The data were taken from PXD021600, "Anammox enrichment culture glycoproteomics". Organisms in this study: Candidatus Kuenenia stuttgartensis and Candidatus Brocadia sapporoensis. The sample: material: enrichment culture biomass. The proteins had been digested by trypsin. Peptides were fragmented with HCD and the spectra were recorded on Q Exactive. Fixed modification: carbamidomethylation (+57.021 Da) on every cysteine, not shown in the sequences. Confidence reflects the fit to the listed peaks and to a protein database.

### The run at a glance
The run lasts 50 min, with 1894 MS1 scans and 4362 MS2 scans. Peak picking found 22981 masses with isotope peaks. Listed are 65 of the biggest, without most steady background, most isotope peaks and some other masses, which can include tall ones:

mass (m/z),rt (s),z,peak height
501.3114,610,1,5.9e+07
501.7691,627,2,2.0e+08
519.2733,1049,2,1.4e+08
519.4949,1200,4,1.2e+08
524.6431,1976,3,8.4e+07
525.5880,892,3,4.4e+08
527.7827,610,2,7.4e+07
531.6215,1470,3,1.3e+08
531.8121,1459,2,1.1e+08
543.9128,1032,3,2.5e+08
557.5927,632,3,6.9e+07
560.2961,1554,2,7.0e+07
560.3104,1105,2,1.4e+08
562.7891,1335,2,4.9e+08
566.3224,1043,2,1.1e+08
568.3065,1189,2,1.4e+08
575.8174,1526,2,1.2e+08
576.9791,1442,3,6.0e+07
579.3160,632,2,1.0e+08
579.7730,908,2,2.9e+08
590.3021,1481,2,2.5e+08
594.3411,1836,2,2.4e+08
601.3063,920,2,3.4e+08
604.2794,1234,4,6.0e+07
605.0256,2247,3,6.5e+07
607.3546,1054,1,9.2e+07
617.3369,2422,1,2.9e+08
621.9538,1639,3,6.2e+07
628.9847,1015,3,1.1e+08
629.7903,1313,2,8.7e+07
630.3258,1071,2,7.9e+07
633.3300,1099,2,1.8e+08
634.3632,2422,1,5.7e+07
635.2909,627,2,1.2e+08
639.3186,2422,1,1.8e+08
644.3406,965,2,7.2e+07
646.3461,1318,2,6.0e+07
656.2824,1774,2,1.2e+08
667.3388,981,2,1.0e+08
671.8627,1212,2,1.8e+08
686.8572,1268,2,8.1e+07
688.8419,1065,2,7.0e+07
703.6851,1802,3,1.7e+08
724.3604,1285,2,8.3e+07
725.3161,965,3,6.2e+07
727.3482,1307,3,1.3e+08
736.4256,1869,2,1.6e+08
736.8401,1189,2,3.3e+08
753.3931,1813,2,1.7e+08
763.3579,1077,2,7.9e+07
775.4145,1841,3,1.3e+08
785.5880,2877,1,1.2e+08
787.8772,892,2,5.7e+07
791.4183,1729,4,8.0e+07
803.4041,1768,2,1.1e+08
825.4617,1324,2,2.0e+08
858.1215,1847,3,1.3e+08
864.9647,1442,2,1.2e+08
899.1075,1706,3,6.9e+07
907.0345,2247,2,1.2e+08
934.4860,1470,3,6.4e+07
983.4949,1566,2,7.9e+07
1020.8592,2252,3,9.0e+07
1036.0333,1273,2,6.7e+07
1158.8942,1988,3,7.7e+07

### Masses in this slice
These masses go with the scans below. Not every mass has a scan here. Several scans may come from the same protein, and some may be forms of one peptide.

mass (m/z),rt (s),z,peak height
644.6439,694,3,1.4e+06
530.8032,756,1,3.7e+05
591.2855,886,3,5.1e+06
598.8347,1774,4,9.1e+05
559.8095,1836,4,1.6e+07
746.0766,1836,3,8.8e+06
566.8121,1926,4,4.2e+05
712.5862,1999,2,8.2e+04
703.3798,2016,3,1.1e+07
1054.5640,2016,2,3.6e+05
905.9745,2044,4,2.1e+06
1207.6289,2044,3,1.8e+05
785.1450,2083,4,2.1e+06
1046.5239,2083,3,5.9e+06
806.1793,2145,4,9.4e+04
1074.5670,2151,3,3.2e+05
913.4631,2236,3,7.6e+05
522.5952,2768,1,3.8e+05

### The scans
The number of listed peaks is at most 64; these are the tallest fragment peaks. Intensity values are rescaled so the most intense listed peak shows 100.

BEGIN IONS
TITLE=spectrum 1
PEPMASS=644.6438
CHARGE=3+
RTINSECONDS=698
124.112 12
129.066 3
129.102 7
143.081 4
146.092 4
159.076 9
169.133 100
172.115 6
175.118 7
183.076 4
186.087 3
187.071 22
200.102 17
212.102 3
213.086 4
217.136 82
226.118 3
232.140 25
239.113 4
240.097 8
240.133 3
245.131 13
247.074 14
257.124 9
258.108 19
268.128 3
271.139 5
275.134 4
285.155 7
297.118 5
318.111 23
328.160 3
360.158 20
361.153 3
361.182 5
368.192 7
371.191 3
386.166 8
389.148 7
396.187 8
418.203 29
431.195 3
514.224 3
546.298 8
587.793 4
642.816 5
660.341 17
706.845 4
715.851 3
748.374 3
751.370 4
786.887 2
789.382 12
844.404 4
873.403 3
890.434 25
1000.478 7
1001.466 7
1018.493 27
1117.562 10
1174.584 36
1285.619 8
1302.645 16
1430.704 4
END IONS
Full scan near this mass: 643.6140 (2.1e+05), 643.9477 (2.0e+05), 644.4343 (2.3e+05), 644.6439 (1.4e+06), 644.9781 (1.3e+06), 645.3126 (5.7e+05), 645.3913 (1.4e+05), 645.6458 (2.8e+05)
Putative IDs:
1) IMDAAQQGVQTENKGEGR	very high, 99%
Marked peaks: 175.118 y1, 232.140 y2, 361.182 y3, 418.203 y4, 546.298 y5, 660.341 y6, 789.382 y7, 890.434 y8, 1018.493 y9, 1117.562 y10, 1174.584 y11, 587.793 y11^2, 1302.645 y12, 1430.704 y13, 715.851 y13^2, 751.370 y14^2, 786.887 y15^2, 844.404 y16^2, 245.131 b2, 360.158 b3, 431.195 b4, 873.403 y8-17, 1000.478 y9-18, 1001.466 y9-17, 1285.619 y12-17, 642.816 y12-18^2, 706.845 y13-18^2, 217.136 a2, 143.081 internal AA, 159.076 internal DA-28, 186.087 internal QG, 187.071 internal DA, 200.102 internal AQ, 247.074 internal MD, 257.124 internal QQ, 258.108 internal DAA, 271.139 internal AAQ, 285.155 internal QGV, 318.111 internal MDA, 328.160 internal AQQ, 386.166 internal DAAQ, 389.148 internal MDAA

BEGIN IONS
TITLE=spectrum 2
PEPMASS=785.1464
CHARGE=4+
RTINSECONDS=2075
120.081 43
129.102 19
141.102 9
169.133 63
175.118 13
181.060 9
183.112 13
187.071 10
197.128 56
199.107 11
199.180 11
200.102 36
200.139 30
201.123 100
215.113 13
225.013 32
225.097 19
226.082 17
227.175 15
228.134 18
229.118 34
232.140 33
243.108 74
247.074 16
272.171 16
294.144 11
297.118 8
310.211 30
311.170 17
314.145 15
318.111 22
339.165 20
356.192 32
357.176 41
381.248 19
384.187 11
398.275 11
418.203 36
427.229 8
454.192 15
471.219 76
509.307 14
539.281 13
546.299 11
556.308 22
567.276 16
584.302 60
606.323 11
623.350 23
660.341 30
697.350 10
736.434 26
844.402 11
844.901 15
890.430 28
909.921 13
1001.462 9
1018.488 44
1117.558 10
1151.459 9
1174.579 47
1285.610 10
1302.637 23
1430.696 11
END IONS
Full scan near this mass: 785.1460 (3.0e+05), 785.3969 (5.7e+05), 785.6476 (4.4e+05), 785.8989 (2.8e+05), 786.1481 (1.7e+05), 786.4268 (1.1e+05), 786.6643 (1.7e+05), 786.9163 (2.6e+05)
Against scan 1, this peptide measures about 1205.65 Da heavier. Shared peaks include scan 1's y6, y8, y9, y10, y11, y12, y13 and y16^2.
Putative IDs:
1) DIQNIPVLAQNIMDAAQQGVQTENKGEGR	very high, 99%
Marked peaks: 175.118 y1, 232.140 y2, 418.203 y4, 546.299 y5, 660.341 y6, 890.430 y8, 1018.488 y9, 1117.558 y10, 1174.579 y11, 1302.637 y12, 1430.696 y13, 844.402 y16^2, 909.921 y17^2, 229.118 b2, 357.176 b3, 471.219 b4, 584.302 b5, 215.113 y2-17, 1001.462 y9-17, 1285.610 y12-17, 339.165 b3-18, 454.192 b4-17, 567.276 b5-17, 201.123 a2, 556.308 a5, 169.133 internal PV-28, 187.071 internal DA, 197.128 internal PV, 200.102 internal AQ, 200.139 internal NI-28, 228.134 internal NI, 243.108 internal QN, 247.074 internal MD, 310.211 internal IPV, 314.145 internal AQN, 318.111 internal MDA, 356.192 internal IQN, 381.248 internal PVLA, 427.229 internal LAQN, 509.307 internal PVLAQ, 623.350 internal PVLAQN, 844.901 y16^2+i

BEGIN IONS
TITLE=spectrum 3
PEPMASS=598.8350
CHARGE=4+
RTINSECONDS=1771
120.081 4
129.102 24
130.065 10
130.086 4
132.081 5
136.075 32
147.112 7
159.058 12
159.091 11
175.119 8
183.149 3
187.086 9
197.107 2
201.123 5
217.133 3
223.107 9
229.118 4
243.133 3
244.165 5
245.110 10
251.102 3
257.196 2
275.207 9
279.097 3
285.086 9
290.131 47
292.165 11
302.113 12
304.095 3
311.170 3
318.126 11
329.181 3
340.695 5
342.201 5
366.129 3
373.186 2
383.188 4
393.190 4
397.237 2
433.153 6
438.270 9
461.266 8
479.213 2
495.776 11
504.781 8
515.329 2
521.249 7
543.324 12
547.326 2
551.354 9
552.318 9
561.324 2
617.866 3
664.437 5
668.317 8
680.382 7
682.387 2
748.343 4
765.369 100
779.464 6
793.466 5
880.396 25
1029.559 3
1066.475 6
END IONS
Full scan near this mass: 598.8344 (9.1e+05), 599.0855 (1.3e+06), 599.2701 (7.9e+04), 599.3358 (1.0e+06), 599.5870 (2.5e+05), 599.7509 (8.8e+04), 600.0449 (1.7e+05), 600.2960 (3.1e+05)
Putative IDs:
1) RSTVVHLQSLLESYDLLYKK	very high, 99%
Marked peaks: 147.112 y1, 275.207 y2, 438.270 y3, 551.354 y4, 664.437 y5, 779.464 y6, 1029.559 y8, 543.324 b5, 680.382 b6, 340.695 b6^2, 793.466 b7, 397.237 b7^2, 461.266 b8^2, 504.781 b9^2, 561.324 b10^2, 617.866 b11^2, 682.387 b12^2, 129.102 y1-18, 130.086 y1-17, 257.196 y2-18, 495.776 b9-18^2, 552.318 b10-18^2, 515.329 a5, 311.170 internal LQS-18, 329.181 internal LQS, 342.201 internal DLL, 366.129 internal SYD, 479.213 internal SYDL, 136.075 Y immonium

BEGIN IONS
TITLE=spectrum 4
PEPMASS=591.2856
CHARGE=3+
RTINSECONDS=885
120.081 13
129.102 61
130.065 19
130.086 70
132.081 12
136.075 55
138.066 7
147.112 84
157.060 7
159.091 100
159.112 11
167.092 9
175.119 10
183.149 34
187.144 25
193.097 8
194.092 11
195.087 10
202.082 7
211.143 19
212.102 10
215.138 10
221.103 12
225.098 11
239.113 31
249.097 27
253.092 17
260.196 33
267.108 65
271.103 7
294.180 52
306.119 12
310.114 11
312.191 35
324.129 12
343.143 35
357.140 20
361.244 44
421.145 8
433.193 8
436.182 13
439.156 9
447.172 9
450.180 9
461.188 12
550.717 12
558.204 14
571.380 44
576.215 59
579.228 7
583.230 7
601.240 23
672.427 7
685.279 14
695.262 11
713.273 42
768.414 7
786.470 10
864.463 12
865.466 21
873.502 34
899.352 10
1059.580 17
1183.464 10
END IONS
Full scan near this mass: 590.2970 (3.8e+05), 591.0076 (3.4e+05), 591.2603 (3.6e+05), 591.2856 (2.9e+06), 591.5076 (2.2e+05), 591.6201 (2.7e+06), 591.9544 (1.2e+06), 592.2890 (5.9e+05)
Putative IDs:
1) HEGHDHWSNTPITIK	very high, 99%
Marked peaks: 147.112 y1, 260.196 y2, 361.244 y3, 571.380 y5, 672.427 y6, 786.470 y7, 873.502 y8, 1059.580 y9, 267.108 b2, 324.129 b3, 461.188 b4, 576.215 b5, 713.273 b6, 357.140 b6^2, 899.352 b7, 450.180 b7^2, 550.717 b9^2, 601.240 b10^2, 129.102 y1-18, 130.086 y1-17, 249.097 b2-18, 306.119 b3-18, 558.204 b5-18, 695.262 b6-18, 1183.464 b10-18, 239.113 a2, 433.193 a4, 685.279 a6, 167.092 internal GH-28, 183.149 internal PI-28, 187.144 internal IT-28, 195.087 internal GH, 202.082 internal SN, 211.143 internal PI, 215.138 internal IT, 225.098 internal HD-28, 253.092 internal HD, 294.180 internal TPI-18, 310.114 internal GHD, 312.191 internal TPI, 439.156 internal EGHD, 447.172 internal GHDH, 159.091 W immonium

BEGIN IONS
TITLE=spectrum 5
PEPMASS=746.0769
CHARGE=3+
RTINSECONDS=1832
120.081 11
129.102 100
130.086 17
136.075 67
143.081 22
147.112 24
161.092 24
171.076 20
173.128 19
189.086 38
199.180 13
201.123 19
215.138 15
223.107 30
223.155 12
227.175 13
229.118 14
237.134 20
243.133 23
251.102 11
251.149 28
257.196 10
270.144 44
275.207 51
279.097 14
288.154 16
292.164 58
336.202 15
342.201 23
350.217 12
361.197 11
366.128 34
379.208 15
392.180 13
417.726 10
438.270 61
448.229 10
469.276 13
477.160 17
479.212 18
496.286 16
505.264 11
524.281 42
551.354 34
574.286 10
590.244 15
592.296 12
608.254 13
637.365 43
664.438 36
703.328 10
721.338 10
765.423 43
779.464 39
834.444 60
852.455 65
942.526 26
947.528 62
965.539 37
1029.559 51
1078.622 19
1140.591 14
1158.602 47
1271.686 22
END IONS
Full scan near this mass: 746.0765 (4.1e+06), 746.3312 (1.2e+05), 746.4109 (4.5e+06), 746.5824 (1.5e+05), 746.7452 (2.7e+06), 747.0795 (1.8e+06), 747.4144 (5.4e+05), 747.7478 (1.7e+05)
Compared with scan 3, this peptide measures about 156.10 Da lighter. Recurring here: that scan's y1, y2, y3, y4, y5, y6 and y8. Moved by the same mass: that scan's b6 to 524.281 (b5 here), b7 to 637.365 (b6 here).
Putative IDs:
1) STVVHLQSLLESYDLLYKK	very high, 99%
Marked peaks: 147.112 y1, 275.207 y2, 438.270 y3, 551.354 y4, 664.438 y5, 779.464 y6, 942.526 y7, 1029.559 y8, 1158.602 y9, 1271.686 y10, 189.086 b2, 288.154 b3, 524.281 b5, 637.365 b6, 765.423 b7, 852.455 b8, 965.539 b9, 1078.622 b10, 129.102 y1-18, 130.086 y1-17, 257.196 y2-18, 1140.591 y9-18, 171.076 b2-18, 270.144 b3-18, 834.444 b8-18, 417.726 b8-18^2, 947.528 b9-18, 161.092 a2, 496.286 a5, 173.128 internal TV-28, 199.180 internal LL-28, 201.123 internal TV, 215.138 internal LE-28, 223.107 internal SY-28, 223.155 internal HL-28, 227.175 internal LL, 229.118 internal DL, 237.134 internal VH, 243.133 internal LE, 251.102 internal SY, 251.149 internal HL, 279.097 internal YD, 292.164 internal YK, 336.202 internal VVH, 342.201 internal DLL, 350.217 internal VHL, 366.128 internal SYD, 379.208 internal HLQ, 392.180 internal YDL, 479.212 internal SYDL, 505.264 internal YDLL, 136.075 Y immonium

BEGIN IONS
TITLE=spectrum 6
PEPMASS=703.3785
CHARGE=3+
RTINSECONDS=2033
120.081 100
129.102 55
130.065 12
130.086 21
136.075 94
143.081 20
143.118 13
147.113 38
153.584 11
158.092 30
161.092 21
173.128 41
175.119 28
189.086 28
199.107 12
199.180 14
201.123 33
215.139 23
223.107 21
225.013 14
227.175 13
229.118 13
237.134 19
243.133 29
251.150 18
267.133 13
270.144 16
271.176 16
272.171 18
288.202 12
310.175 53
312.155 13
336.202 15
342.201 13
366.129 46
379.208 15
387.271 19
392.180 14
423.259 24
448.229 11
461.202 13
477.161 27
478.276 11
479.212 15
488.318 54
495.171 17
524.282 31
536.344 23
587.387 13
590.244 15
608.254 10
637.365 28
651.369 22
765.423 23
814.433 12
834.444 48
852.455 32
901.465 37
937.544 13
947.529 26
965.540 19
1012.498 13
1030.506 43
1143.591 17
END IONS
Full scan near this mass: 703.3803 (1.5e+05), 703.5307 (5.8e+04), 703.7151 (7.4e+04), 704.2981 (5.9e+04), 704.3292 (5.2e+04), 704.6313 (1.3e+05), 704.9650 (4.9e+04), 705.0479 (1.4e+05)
Compared with scan 5, this peptide measures about 128.10 Da lighter. Shared peaks include scan 5's b2, b5, b6, b7, b8, b9 and y1. Shifted by that mass: scan 5's y3 to 310.175 (y2 here), y4 to 423.259 (y3 here), y5 to 536.344 (y4 here), y6 to 651.369 (y5 here), y7 to 814.433 (y6 here).
Putative IDs:
1) STVVHLQSLLESYDLLYK	very high, 99%
Marked peaks: 147.113 y1, 310.175 y2, 423.259 y3, 536.344 y4, 651.369 y5, 814.433 y6, 901.465 y7, 1030.506 y8, 1143.591 y9, 189.086 b2, 524.282 b5, 637.365 b6, 765.423 b7, 852.455 b8, 965.540 b9, 129.102 y1-18, 130.086 y1-17, 1012.498 y8-18, 270.144 b3-18, 834.444 b8-18, 947.529 b9-18, 161.092 a2, 937.544 a9, 173.128 internal TV-28, 199.180 internal LL-28, 201.123 internal TV, 215.139 internal LE-28, 227.175 internal LL, 229.118 internal DL, 237.134 internal VH, 243.133 internal LE, 251.150 internal HL, 336.202 internal VVH, 342.201 internal DLL, 366.129 internal SYD, 379.208 internal HLQ, 392.180 internal YDL, 478.276 internal VHLQ, 479.212 internal SYDL, 495.171 internal ESYD, 136.075 Y immonium

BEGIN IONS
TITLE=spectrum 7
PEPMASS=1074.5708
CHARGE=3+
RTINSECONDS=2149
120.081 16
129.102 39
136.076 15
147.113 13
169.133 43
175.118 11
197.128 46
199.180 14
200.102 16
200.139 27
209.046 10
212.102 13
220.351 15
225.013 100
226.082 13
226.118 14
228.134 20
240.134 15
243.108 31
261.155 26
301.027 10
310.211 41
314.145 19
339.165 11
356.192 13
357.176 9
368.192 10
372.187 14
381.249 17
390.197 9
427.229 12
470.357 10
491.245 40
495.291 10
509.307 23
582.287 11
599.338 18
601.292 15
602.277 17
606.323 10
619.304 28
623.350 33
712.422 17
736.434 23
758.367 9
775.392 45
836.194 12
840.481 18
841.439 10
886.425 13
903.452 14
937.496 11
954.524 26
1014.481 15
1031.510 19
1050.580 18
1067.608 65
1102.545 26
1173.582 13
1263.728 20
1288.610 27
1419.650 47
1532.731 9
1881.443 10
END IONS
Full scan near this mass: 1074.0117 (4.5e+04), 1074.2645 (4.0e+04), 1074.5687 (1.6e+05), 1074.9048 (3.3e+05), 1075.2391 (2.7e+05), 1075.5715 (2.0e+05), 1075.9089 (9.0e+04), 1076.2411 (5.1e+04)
Putative IDs:
1) LIEKDIQNIPVLAQNIMDAAQQGVQTENK	high, 90%
Marked peaks: 147.113 y1, 261.155 y2, 390.197 y3, 491.245 y4, 619.304 y5, 775.392 y7, 903.452 y8, 1031.510 y9, 1102.545 y10, 1173.582 y11, 1288.610 y12, 1419.650 y13, 1532.731 y14, 599.338 b5, 712.422 b6, 840.481 b7, 954.524 b8, 1067.608 b9, 1263.728 b11, 129.102 y1-18, 372.187 y3-18, 601.292 y5-18, 602.277 y5-17, 758.367 y7-17, 886.425 y8-17, 1014.481 y9-17, 937.496 b8-17, 1050.580 b9-17, 199.180 a2, 169.133 internal PV-28, 197.128 internal PV, 200.102 internal AQ, 200.139 internal NI-28, 228.134 internal NI, 243.108 internal QN, 310.211 internal IPV, 314.145 internal AQN, 356.192 internal IQN, 357.176 internal DIQ, 381.249 internal PVLA, 427.229 internal LAQN, 509.307 internal PVLAQ, 623.350 internal PVLAQN

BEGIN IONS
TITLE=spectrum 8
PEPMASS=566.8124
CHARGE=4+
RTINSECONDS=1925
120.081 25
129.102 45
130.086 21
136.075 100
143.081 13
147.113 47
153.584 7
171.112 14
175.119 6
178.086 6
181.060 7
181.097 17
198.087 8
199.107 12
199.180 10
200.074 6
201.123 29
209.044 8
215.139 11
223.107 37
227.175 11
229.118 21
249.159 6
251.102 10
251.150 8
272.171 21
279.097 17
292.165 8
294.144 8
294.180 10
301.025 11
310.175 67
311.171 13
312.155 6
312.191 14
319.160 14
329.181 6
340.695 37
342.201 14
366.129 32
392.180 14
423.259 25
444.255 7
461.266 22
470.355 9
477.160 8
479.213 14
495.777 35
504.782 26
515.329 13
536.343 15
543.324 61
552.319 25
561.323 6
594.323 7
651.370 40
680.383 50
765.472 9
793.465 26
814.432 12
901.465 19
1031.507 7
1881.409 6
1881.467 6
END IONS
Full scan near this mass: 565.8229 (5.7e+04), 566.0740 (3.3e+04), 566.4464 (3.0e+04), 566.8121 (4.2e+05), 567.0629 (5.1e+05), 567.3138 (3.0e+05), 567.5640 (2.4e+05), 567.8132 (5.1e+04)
Relative to scan 3, this peptide measures about 128.09 Da lighter. Recurring here: that scan's b5, b6, b6^2, b7, b8^2, b9^2, b10^2 and y1. Shifted by that mass: scan 3's y3 to 310.175 (y2 here), y4 to 423.259 (y3 here), y5 to 536.343 (y4 here), y6 to 651.370 (y5 here), y8 to 901.465 (y7 here).
Putative IDs:
1) RSTVVHLQSLLESYDLLYK	very high, 99%
Marked peaks: 147.113 y1, 310.175 y2, 423.259 y3, 536.343 y4, 651.370 y5, 814.432 y6, 901.465 y7, 444.255 b4, 543.324 b5, 680.383 b6, 340.695 b6^2, 793.465 b7, 461.266 b8^2, 504.782 b9^2, 561.323 b10^2, 129.102 y1-18, 130.086 y1-17, 292.165 y2-18, 495.777 b9-18^2, 552.319 b10-18^2, 515.329 a5, 765.472 a7, 199.180 internal LL-28, 201.123 internal TV, 223.107 internal SY-28, 227.175 internal LL, 229.118 internal DL, 251.102 internal SY, 251.150 internal HL, 279.097 internal YD, 311.171 internal LQS-18, 329.181 internal LQS, 342.201 internal DLL, 366.129 internal SYD, 392.180 internal YDL, 479.213 internal SYDL, 136.075 Y immonium

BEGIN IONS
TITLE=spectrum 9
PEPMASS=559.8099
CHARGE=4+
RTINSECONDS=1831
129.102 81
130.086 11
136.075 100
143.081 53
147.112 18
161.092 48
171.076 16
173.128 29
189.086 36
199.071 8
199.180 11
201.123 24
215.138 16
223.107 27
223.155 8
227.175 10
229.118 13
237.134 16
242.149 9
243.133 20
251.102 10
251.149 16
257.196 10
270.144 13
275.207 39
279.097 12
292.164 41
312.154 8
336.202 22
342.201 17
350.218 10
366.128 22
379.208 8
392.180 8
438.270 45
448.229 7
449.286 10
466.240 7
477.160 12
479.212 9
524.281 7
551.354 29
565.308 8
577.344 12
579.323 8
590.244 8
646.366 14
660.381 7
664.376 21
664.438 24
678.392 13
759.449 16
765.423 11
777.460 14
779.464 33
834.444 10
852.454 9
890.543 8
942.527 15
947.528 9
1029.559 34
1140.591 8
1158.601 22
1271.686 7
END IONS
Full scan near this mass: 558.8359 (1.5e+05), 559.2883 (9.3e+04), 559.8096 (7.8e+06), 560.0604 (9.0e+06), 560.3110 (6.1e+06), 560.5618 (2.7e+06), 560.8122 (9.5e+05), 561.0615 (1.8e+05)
Same neutral mass as scan 5, at another charge and at about the same time. The peaks in common include that scan's y3, y4, y5, y6, y7, y8, y9 and y10.
Putative IDs:
1) STVVHLQSLLESYDLLYKK	very high, 99%
Marked peaks: 147.112 y1, 275.207 y2, 438.270 y3, 551.354 y4, 664.438 y5, 779.464 y6, 942.527 y7, 1029.559 y8, 1158.601 y9, 1271.686 y10, 189.086 b2, 524.281 b5, 765.423 b7, 852.454 b8, 129.102 y1-18, 130.086 y1-17, 257.196 y2-18, 1140.591 y9-18, 171.076 b2-18, 270.144 b3-18, 834.444 b8-18, 947.528 b9-18, 161.092 a2, 173.128 internal TV-28, 199.180 internal LL-28, 201.123 internal TV, 215.138 internal LE-28, 223.107 internal SY-28, 223.155 internal HL-28, 227.175 internal LL, 229.118 internal DL, 237.134 internal VH, 242.149 internal LQ, 243.133 internal LE, 251.102 internal SY, 251.149 internal HL, 279.097 internal YD, 292.164 internal YK, 336.202 internal VVH, 342.201 internal DLL, 350.218 internal VHL, 366.128 internal SYD, 379.208 internal HLQ, 392.180 internal YDL, 449.286 internal VVHL, 466.240 internal HLQS, 479.212 internal SYDL, 136.075 Y immonium

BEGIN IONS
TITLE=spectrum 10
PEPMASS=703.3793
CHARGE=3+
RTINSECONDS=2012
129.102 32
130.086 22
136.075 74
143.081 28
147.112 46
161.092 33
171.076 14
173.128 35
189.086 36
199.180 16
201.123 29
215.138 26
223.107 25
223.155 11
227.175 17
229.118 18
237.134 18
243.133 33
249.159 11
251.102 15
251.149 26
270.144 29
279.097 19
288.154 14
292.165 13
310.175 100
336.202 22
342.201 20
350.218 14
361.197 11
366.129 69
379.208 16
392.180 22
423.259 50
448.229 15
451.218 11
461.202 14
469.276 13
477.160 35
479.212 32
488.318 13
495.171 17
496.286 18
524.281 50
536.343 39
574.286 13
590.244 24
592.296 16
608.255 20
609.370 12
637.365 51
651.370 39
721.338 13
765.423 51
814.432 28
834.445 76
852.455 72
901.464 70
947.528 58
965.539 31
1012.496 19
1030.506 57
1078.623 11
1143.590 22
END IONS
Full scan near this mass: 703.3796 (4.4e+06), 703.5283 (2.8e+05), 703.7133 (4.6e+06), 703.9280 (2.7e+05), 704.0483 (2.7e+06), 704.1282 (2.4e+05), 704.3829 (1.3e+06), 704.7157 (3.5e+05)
Same precursor as scan 6 and at about the same time. The peaks in common include scan 6's y2, y3, y4, y5, y6, y7, y8 and y9.
Putative IDs:
1) STVVHLQSLLESYDLLYK	very high, 99%
Marked peaks: 147.112 y1, 310.175 y2, 423.259 y3, 536.343 y4, 651.370 y5, 814.432 y6, 901.464 y7, 1030.506 y8, 1143.590 y9, 189.086 b2, 288.154 b3, 524.281 b5, 637.365 b6, 765.423 b7, 852.455 b8, 965.539 b9, 1078.623 b10, 129.102 y1-18, 130.086 y1-17, 292.165 y2-18, 1012.496 y8-18, 171.076 b2-18, 270.144 b3-18, 834.445 b8-18, 947.528 b9-18, 161.092 a2, 496.286 a5, 609.370 a6, 173.128 internal TV-28, 199.180 internal LL-28, 201.123 internal TV, 215.138 internal LE-28, 223.107 internal SY-28, 223.155 internal HL-28, 227.175 internal LL, 229.118 internal DL, 237.134 internal VH, 243.133 internal LE, 251.102 internal SY, 251.149 internal HL, 279.097 internal YD, 336.202 internal VVH, 342.201 internal DLL, 350.218 internal VHL, 366.129 internal SYD, 379.208 internal HLQ, 392.180 internal YDL, 479.212 internal SYDL, 495.171 internal ESYD, 136.075 Y immonium

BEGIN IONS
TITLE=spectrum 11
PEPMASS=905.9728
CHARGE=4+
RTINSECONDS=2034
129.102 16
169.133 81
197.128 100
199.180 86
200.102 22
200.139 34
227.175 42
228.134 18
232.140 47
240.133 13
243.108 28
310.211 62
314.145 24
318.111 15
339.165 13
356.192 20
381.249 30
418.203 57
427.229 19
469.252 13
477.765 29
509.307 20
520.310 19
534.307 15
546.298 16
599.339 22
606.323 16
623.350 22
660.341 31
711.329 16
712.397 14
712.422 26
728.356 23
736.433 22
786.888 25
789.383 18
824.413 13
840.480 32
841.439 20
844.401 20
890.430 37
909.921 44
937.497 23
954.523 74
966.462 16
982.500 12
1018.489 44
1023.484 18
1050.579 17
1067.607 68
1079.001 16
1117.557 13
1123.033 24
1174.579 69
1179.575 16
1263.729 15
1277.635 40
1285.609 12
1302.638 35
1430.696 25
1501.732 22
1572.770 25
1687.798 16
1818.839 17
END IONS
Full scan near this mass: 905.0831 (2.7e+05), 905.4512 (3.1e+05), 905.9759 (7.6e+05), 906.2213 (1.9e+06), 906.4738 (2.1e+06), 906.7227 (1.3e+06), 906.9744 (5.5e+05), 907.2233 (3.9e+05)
Relative to scan 7, the neutral mass is about 399.17 Da heavier. The peaks in common include that scan's b5, b6, b7, b8, b9 and b11. Shifted by that mass: scan 7's y2 to 660.341 (y6 here), y3 to 789.383 (y7 here), y4 to 890.430 (y8 here), y5 to 1018.489 (y9 here), y7 to 1174.579 (y11 here).
Putative IDs:
1) LIEKDIQNIPVLAQNIMDAAQQGVQTENKGEGR	very high, 99%
Marked peaks: 232.140 y2, 418.203 y4, 546.298 y5, 660.341 y6, 789.383 y7, 890.430 y8, 1018.489 y9, 1117.557 y10, 1174.579 y11, 1302.638 y12, 1430.696 y13, 1501.732 y14, 1572.770 y15, 786.888 y15^2, 1687.798 y16, 844.401 y16^2, 1818.839 y17, 909.921 y17^2, 966.462 y18^2, 1023.484 y19^2, 1123.033 y21^2, 1179.575 y22^2, 1277.635 y24^2, 227.175 b2, 599.339 b5, 712.422 b6, 840.480 b7, 954.523 b8, 477.765 b8^2, 1067.607 b9, 534.307 b9^2, 1263.729 b11, 1285.609 y12-17, 1079.001 y20-17^2, 937.497 b8-17, 469.252 b8-17^2, 1050.579 b9-17, 199.180 a2, 169.133 internal PV-28, 197.128 internal PV, 200.102 internal AQ, 200.139 internal NI-28, 228.134 internal NI, 243.108 internal QN, 310.211 internal IPV, 314.145 internal AQN, 318.111 internal MDA, 356.192 internal IQN, 381.249 internal PVLA, 427.229 internal LAQN, 509.307 internal PVLAQ, 623.350 internal PVLAQN

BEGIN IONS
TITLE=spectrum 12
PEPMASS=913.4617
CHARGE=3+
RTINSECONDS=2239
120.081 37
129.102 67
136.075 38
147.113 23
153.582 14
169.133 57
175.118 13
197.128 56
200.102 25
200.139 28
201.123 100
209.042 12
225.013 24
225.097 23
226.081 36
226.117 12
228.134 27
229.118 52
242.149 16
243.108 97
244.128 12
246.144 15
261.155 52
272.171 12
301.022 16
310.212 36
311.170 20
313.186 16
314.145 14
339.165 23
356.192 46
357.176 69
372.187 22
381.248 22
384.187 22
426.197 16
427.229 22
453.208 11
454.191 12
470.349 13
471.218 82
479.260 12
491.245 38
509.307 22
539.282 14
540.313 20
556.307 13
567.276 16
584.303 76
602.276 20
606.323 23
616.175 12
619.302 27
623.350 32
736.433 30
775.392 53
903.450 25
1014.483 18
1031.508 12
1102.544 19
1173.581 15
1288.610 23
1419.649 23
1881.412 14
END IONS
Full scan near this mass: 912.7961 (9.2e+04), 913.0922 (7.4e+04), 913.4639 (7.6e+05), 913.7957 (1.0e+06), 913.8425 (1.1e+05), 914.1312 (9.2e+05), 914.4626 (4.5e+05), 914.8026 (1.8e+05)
Relative to scan 2, this peptide measures about 399.19 Da lighter. Recurring here: that scan's b2, b3, b4 and b5. Shifted by that mass: scan 2's y6 to 261.155 (y2 here), y8 to 491.245 (y4 here), y9 to 619.302 (y5 here), y11 to 775.392 (y7 here), y12 to 903.450 (y8 here).
Putative IDs:
1) DIQNIPVLAQNIMDAAQQGVQTENK	very high, 99%
Marked peaks: 147.113 y1, 261.155 y2, 491.245 y4, 619.302 y5, 775.392 y7, 903.450 y8, 1031.508 y9, 1102.544 y10, 1173.581 y11, 1288.610 y12, 1419.649 y13, 229.118 b2, 357.176 b3, 471.218 b4, 584.303 b5, 129.102 y1-18, 244.128 y2-17, 372.187 y3-18, 602.276 y5-17, 1014.483 y9-17, 339.165 b3-18, 453.208 b4-18, 454.191 b4-17, 567.276 b5-17, 201.123 a2, 556.307 a5, 169.133 internal PV-28, 197.128 internal PV, 200.102 internal AQ, 200.139 internal NI-28, 228.134 internal NI, 242.149 internal IQ, 243.108 internal QN, 310.212 internal IPV, 313.186 internal LAQ, 314.145 internal AQN, 356.192 internal IQN, 381.248 internal PVLA, 427.229 internal LAQN, 509.307 internal PVLAQ, 623.350 internal PVLAQN

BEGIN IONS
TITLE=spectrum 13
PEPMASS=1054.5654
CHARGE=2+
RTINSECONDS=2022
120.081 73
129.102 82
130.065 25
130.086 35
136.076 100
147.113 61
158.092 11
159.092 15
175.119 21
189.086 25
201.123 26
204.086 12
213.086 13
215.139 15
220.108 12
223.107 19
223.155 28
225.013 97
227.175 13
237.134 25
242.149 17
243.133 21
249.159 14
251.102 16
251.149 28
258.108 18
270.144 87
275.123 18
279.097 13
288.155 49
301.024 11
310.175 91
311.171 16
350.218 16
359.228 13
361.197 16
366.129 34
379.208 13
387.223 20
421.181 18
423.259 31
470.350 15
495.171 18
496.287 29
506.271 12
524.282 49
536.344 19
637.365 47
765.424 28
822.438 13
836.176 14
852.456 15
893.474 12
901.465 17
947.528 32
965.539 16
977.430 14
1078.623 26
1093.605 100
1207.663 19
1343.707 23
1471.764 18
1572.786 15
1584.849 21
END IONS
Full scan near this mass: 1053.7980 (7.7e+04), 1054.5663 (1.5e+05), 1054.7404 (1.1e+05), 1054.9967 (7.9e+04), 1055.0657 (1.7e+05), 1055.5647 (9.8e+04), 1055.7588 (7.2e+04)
Same neutral mass as scan 10, in a different charge state and at about the same time. Shared peaks include that scan's b8, b9, b10, y1, y2, y3, y4 and y7.
Putative IDs:
1) STVVHLQSLLESYDLLYK	very high, 99%
Marked peaks: 147.113 y1, 310.175 y2, 423.259 y3, 536.344 y4, 901.465 y7, 1343.707 y11, 1471.764 y12, 1584.849 y13, 189.086 b2, 288.155 b3, 387.223 b4, 524.282 b5, 637.365 b6, 765.424 b7, 852.456 b8, 965.539 b9, 1078.623 b10, 1207.663 b11, 1572.786 b14, 129.102 y1-18, 130.086 y1-17, 270.144 b3-18, 506.271 b5-18, 947.528 b9-18, 359.228 a4, 496.287 a5, 201.123 internal TV, 215.139 internal LE-28, 223.107 internal SY-28, 223.155 internal HL-28, 227.175 internal LL, 237.134 internal VH, 242.149 internal LQ, 243.133 internal LE, 251.102 internal SY, 251.149 internal HL, 279.097 internal YD, 350.218 internal VHL, 366.129 internal SYD, 379.208 internal HLQ, 495.171 internal ESYD, 136.076 Y immonium

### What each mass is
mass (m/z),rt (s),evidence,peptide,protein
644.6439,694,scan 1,IMDAAQQGVQTENKGEGR,Uncharacterized protein (Q1Q0F8)
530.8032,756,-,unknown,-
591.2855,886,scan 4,HEGHDHWSNTPITIK,Uncharacterized protein (Q1Q0F8)
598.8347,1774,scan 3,RSTVVHLQSLLESYDLLYKK,Uncharacterized protein (Q1Q0F8)
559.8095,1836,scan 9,STVVHLQSLLESYDLLYKK,Uncharacterized protein (Q1Q0F8)
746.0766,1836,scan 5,STVVHLQSLLESYDLLYKK,Uncharacterized protein (Q1Q0F8)
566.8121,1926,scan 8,RSTVVHLQSLLESYDLLYK,Uncharacterized protein (Q1Q0F8)
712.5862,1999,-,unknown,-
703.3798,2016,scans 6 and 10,STVVHLQSLLESYDLLYK,Uncharacterized protein (Q1Q0F8)
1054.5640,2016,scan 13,STVVHLQSLLESYDLLYK,Uncharacterized protein (Q1Q0F8)
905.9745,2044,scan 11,LIEKDIQNIPVLAQNIMDAAQQGVQTENKGEGR,Uncharacterized protein (Q1Q0F8)
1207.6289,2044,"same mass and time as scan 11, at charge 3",LIEKDIQNIPVLAQNIMDAAQQGVQTENKGEGR,Uncharacterized protein (Q1Q0F8)
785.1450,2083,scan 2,DIQNIPVLAQNIMDAAQQGVQTENKGEGR,Uncharacterized protein (Q1Q0F8)
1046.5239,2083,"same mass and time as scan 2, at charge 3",DIQNIPVLAQNIMDAAQQGVQTENKGEGR,Uncharacterized protein (Q1Q0F8)
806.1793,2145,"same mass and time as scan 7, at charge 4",LIEKDIQNIPVLAQNIMDAAQQGVQTENK,Uncharacterized protein (Q1Q0F8)
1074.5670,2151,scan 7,LIEKDIQNIPVLAQNIMDAAQQGVQTENK,Uncharacterized protein (Q1Q0F8)
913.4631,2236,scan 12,DIQNIPVLAQNIMDAAQQGVQTENK,Uncharacterized protein (Q1Q0F8)
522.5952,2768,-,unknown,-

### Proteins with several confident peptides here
- Scans 1, 2, 3, 4, 5, 6, 7, 8, 9, 10, 11, 12 and 13: 10 peptides of Uncharacterized protein (KSMBR1_2702, Q1Q0F8, Kuenenia stuttgartiensis). These scans cover residues 32-99 of its 189 residues.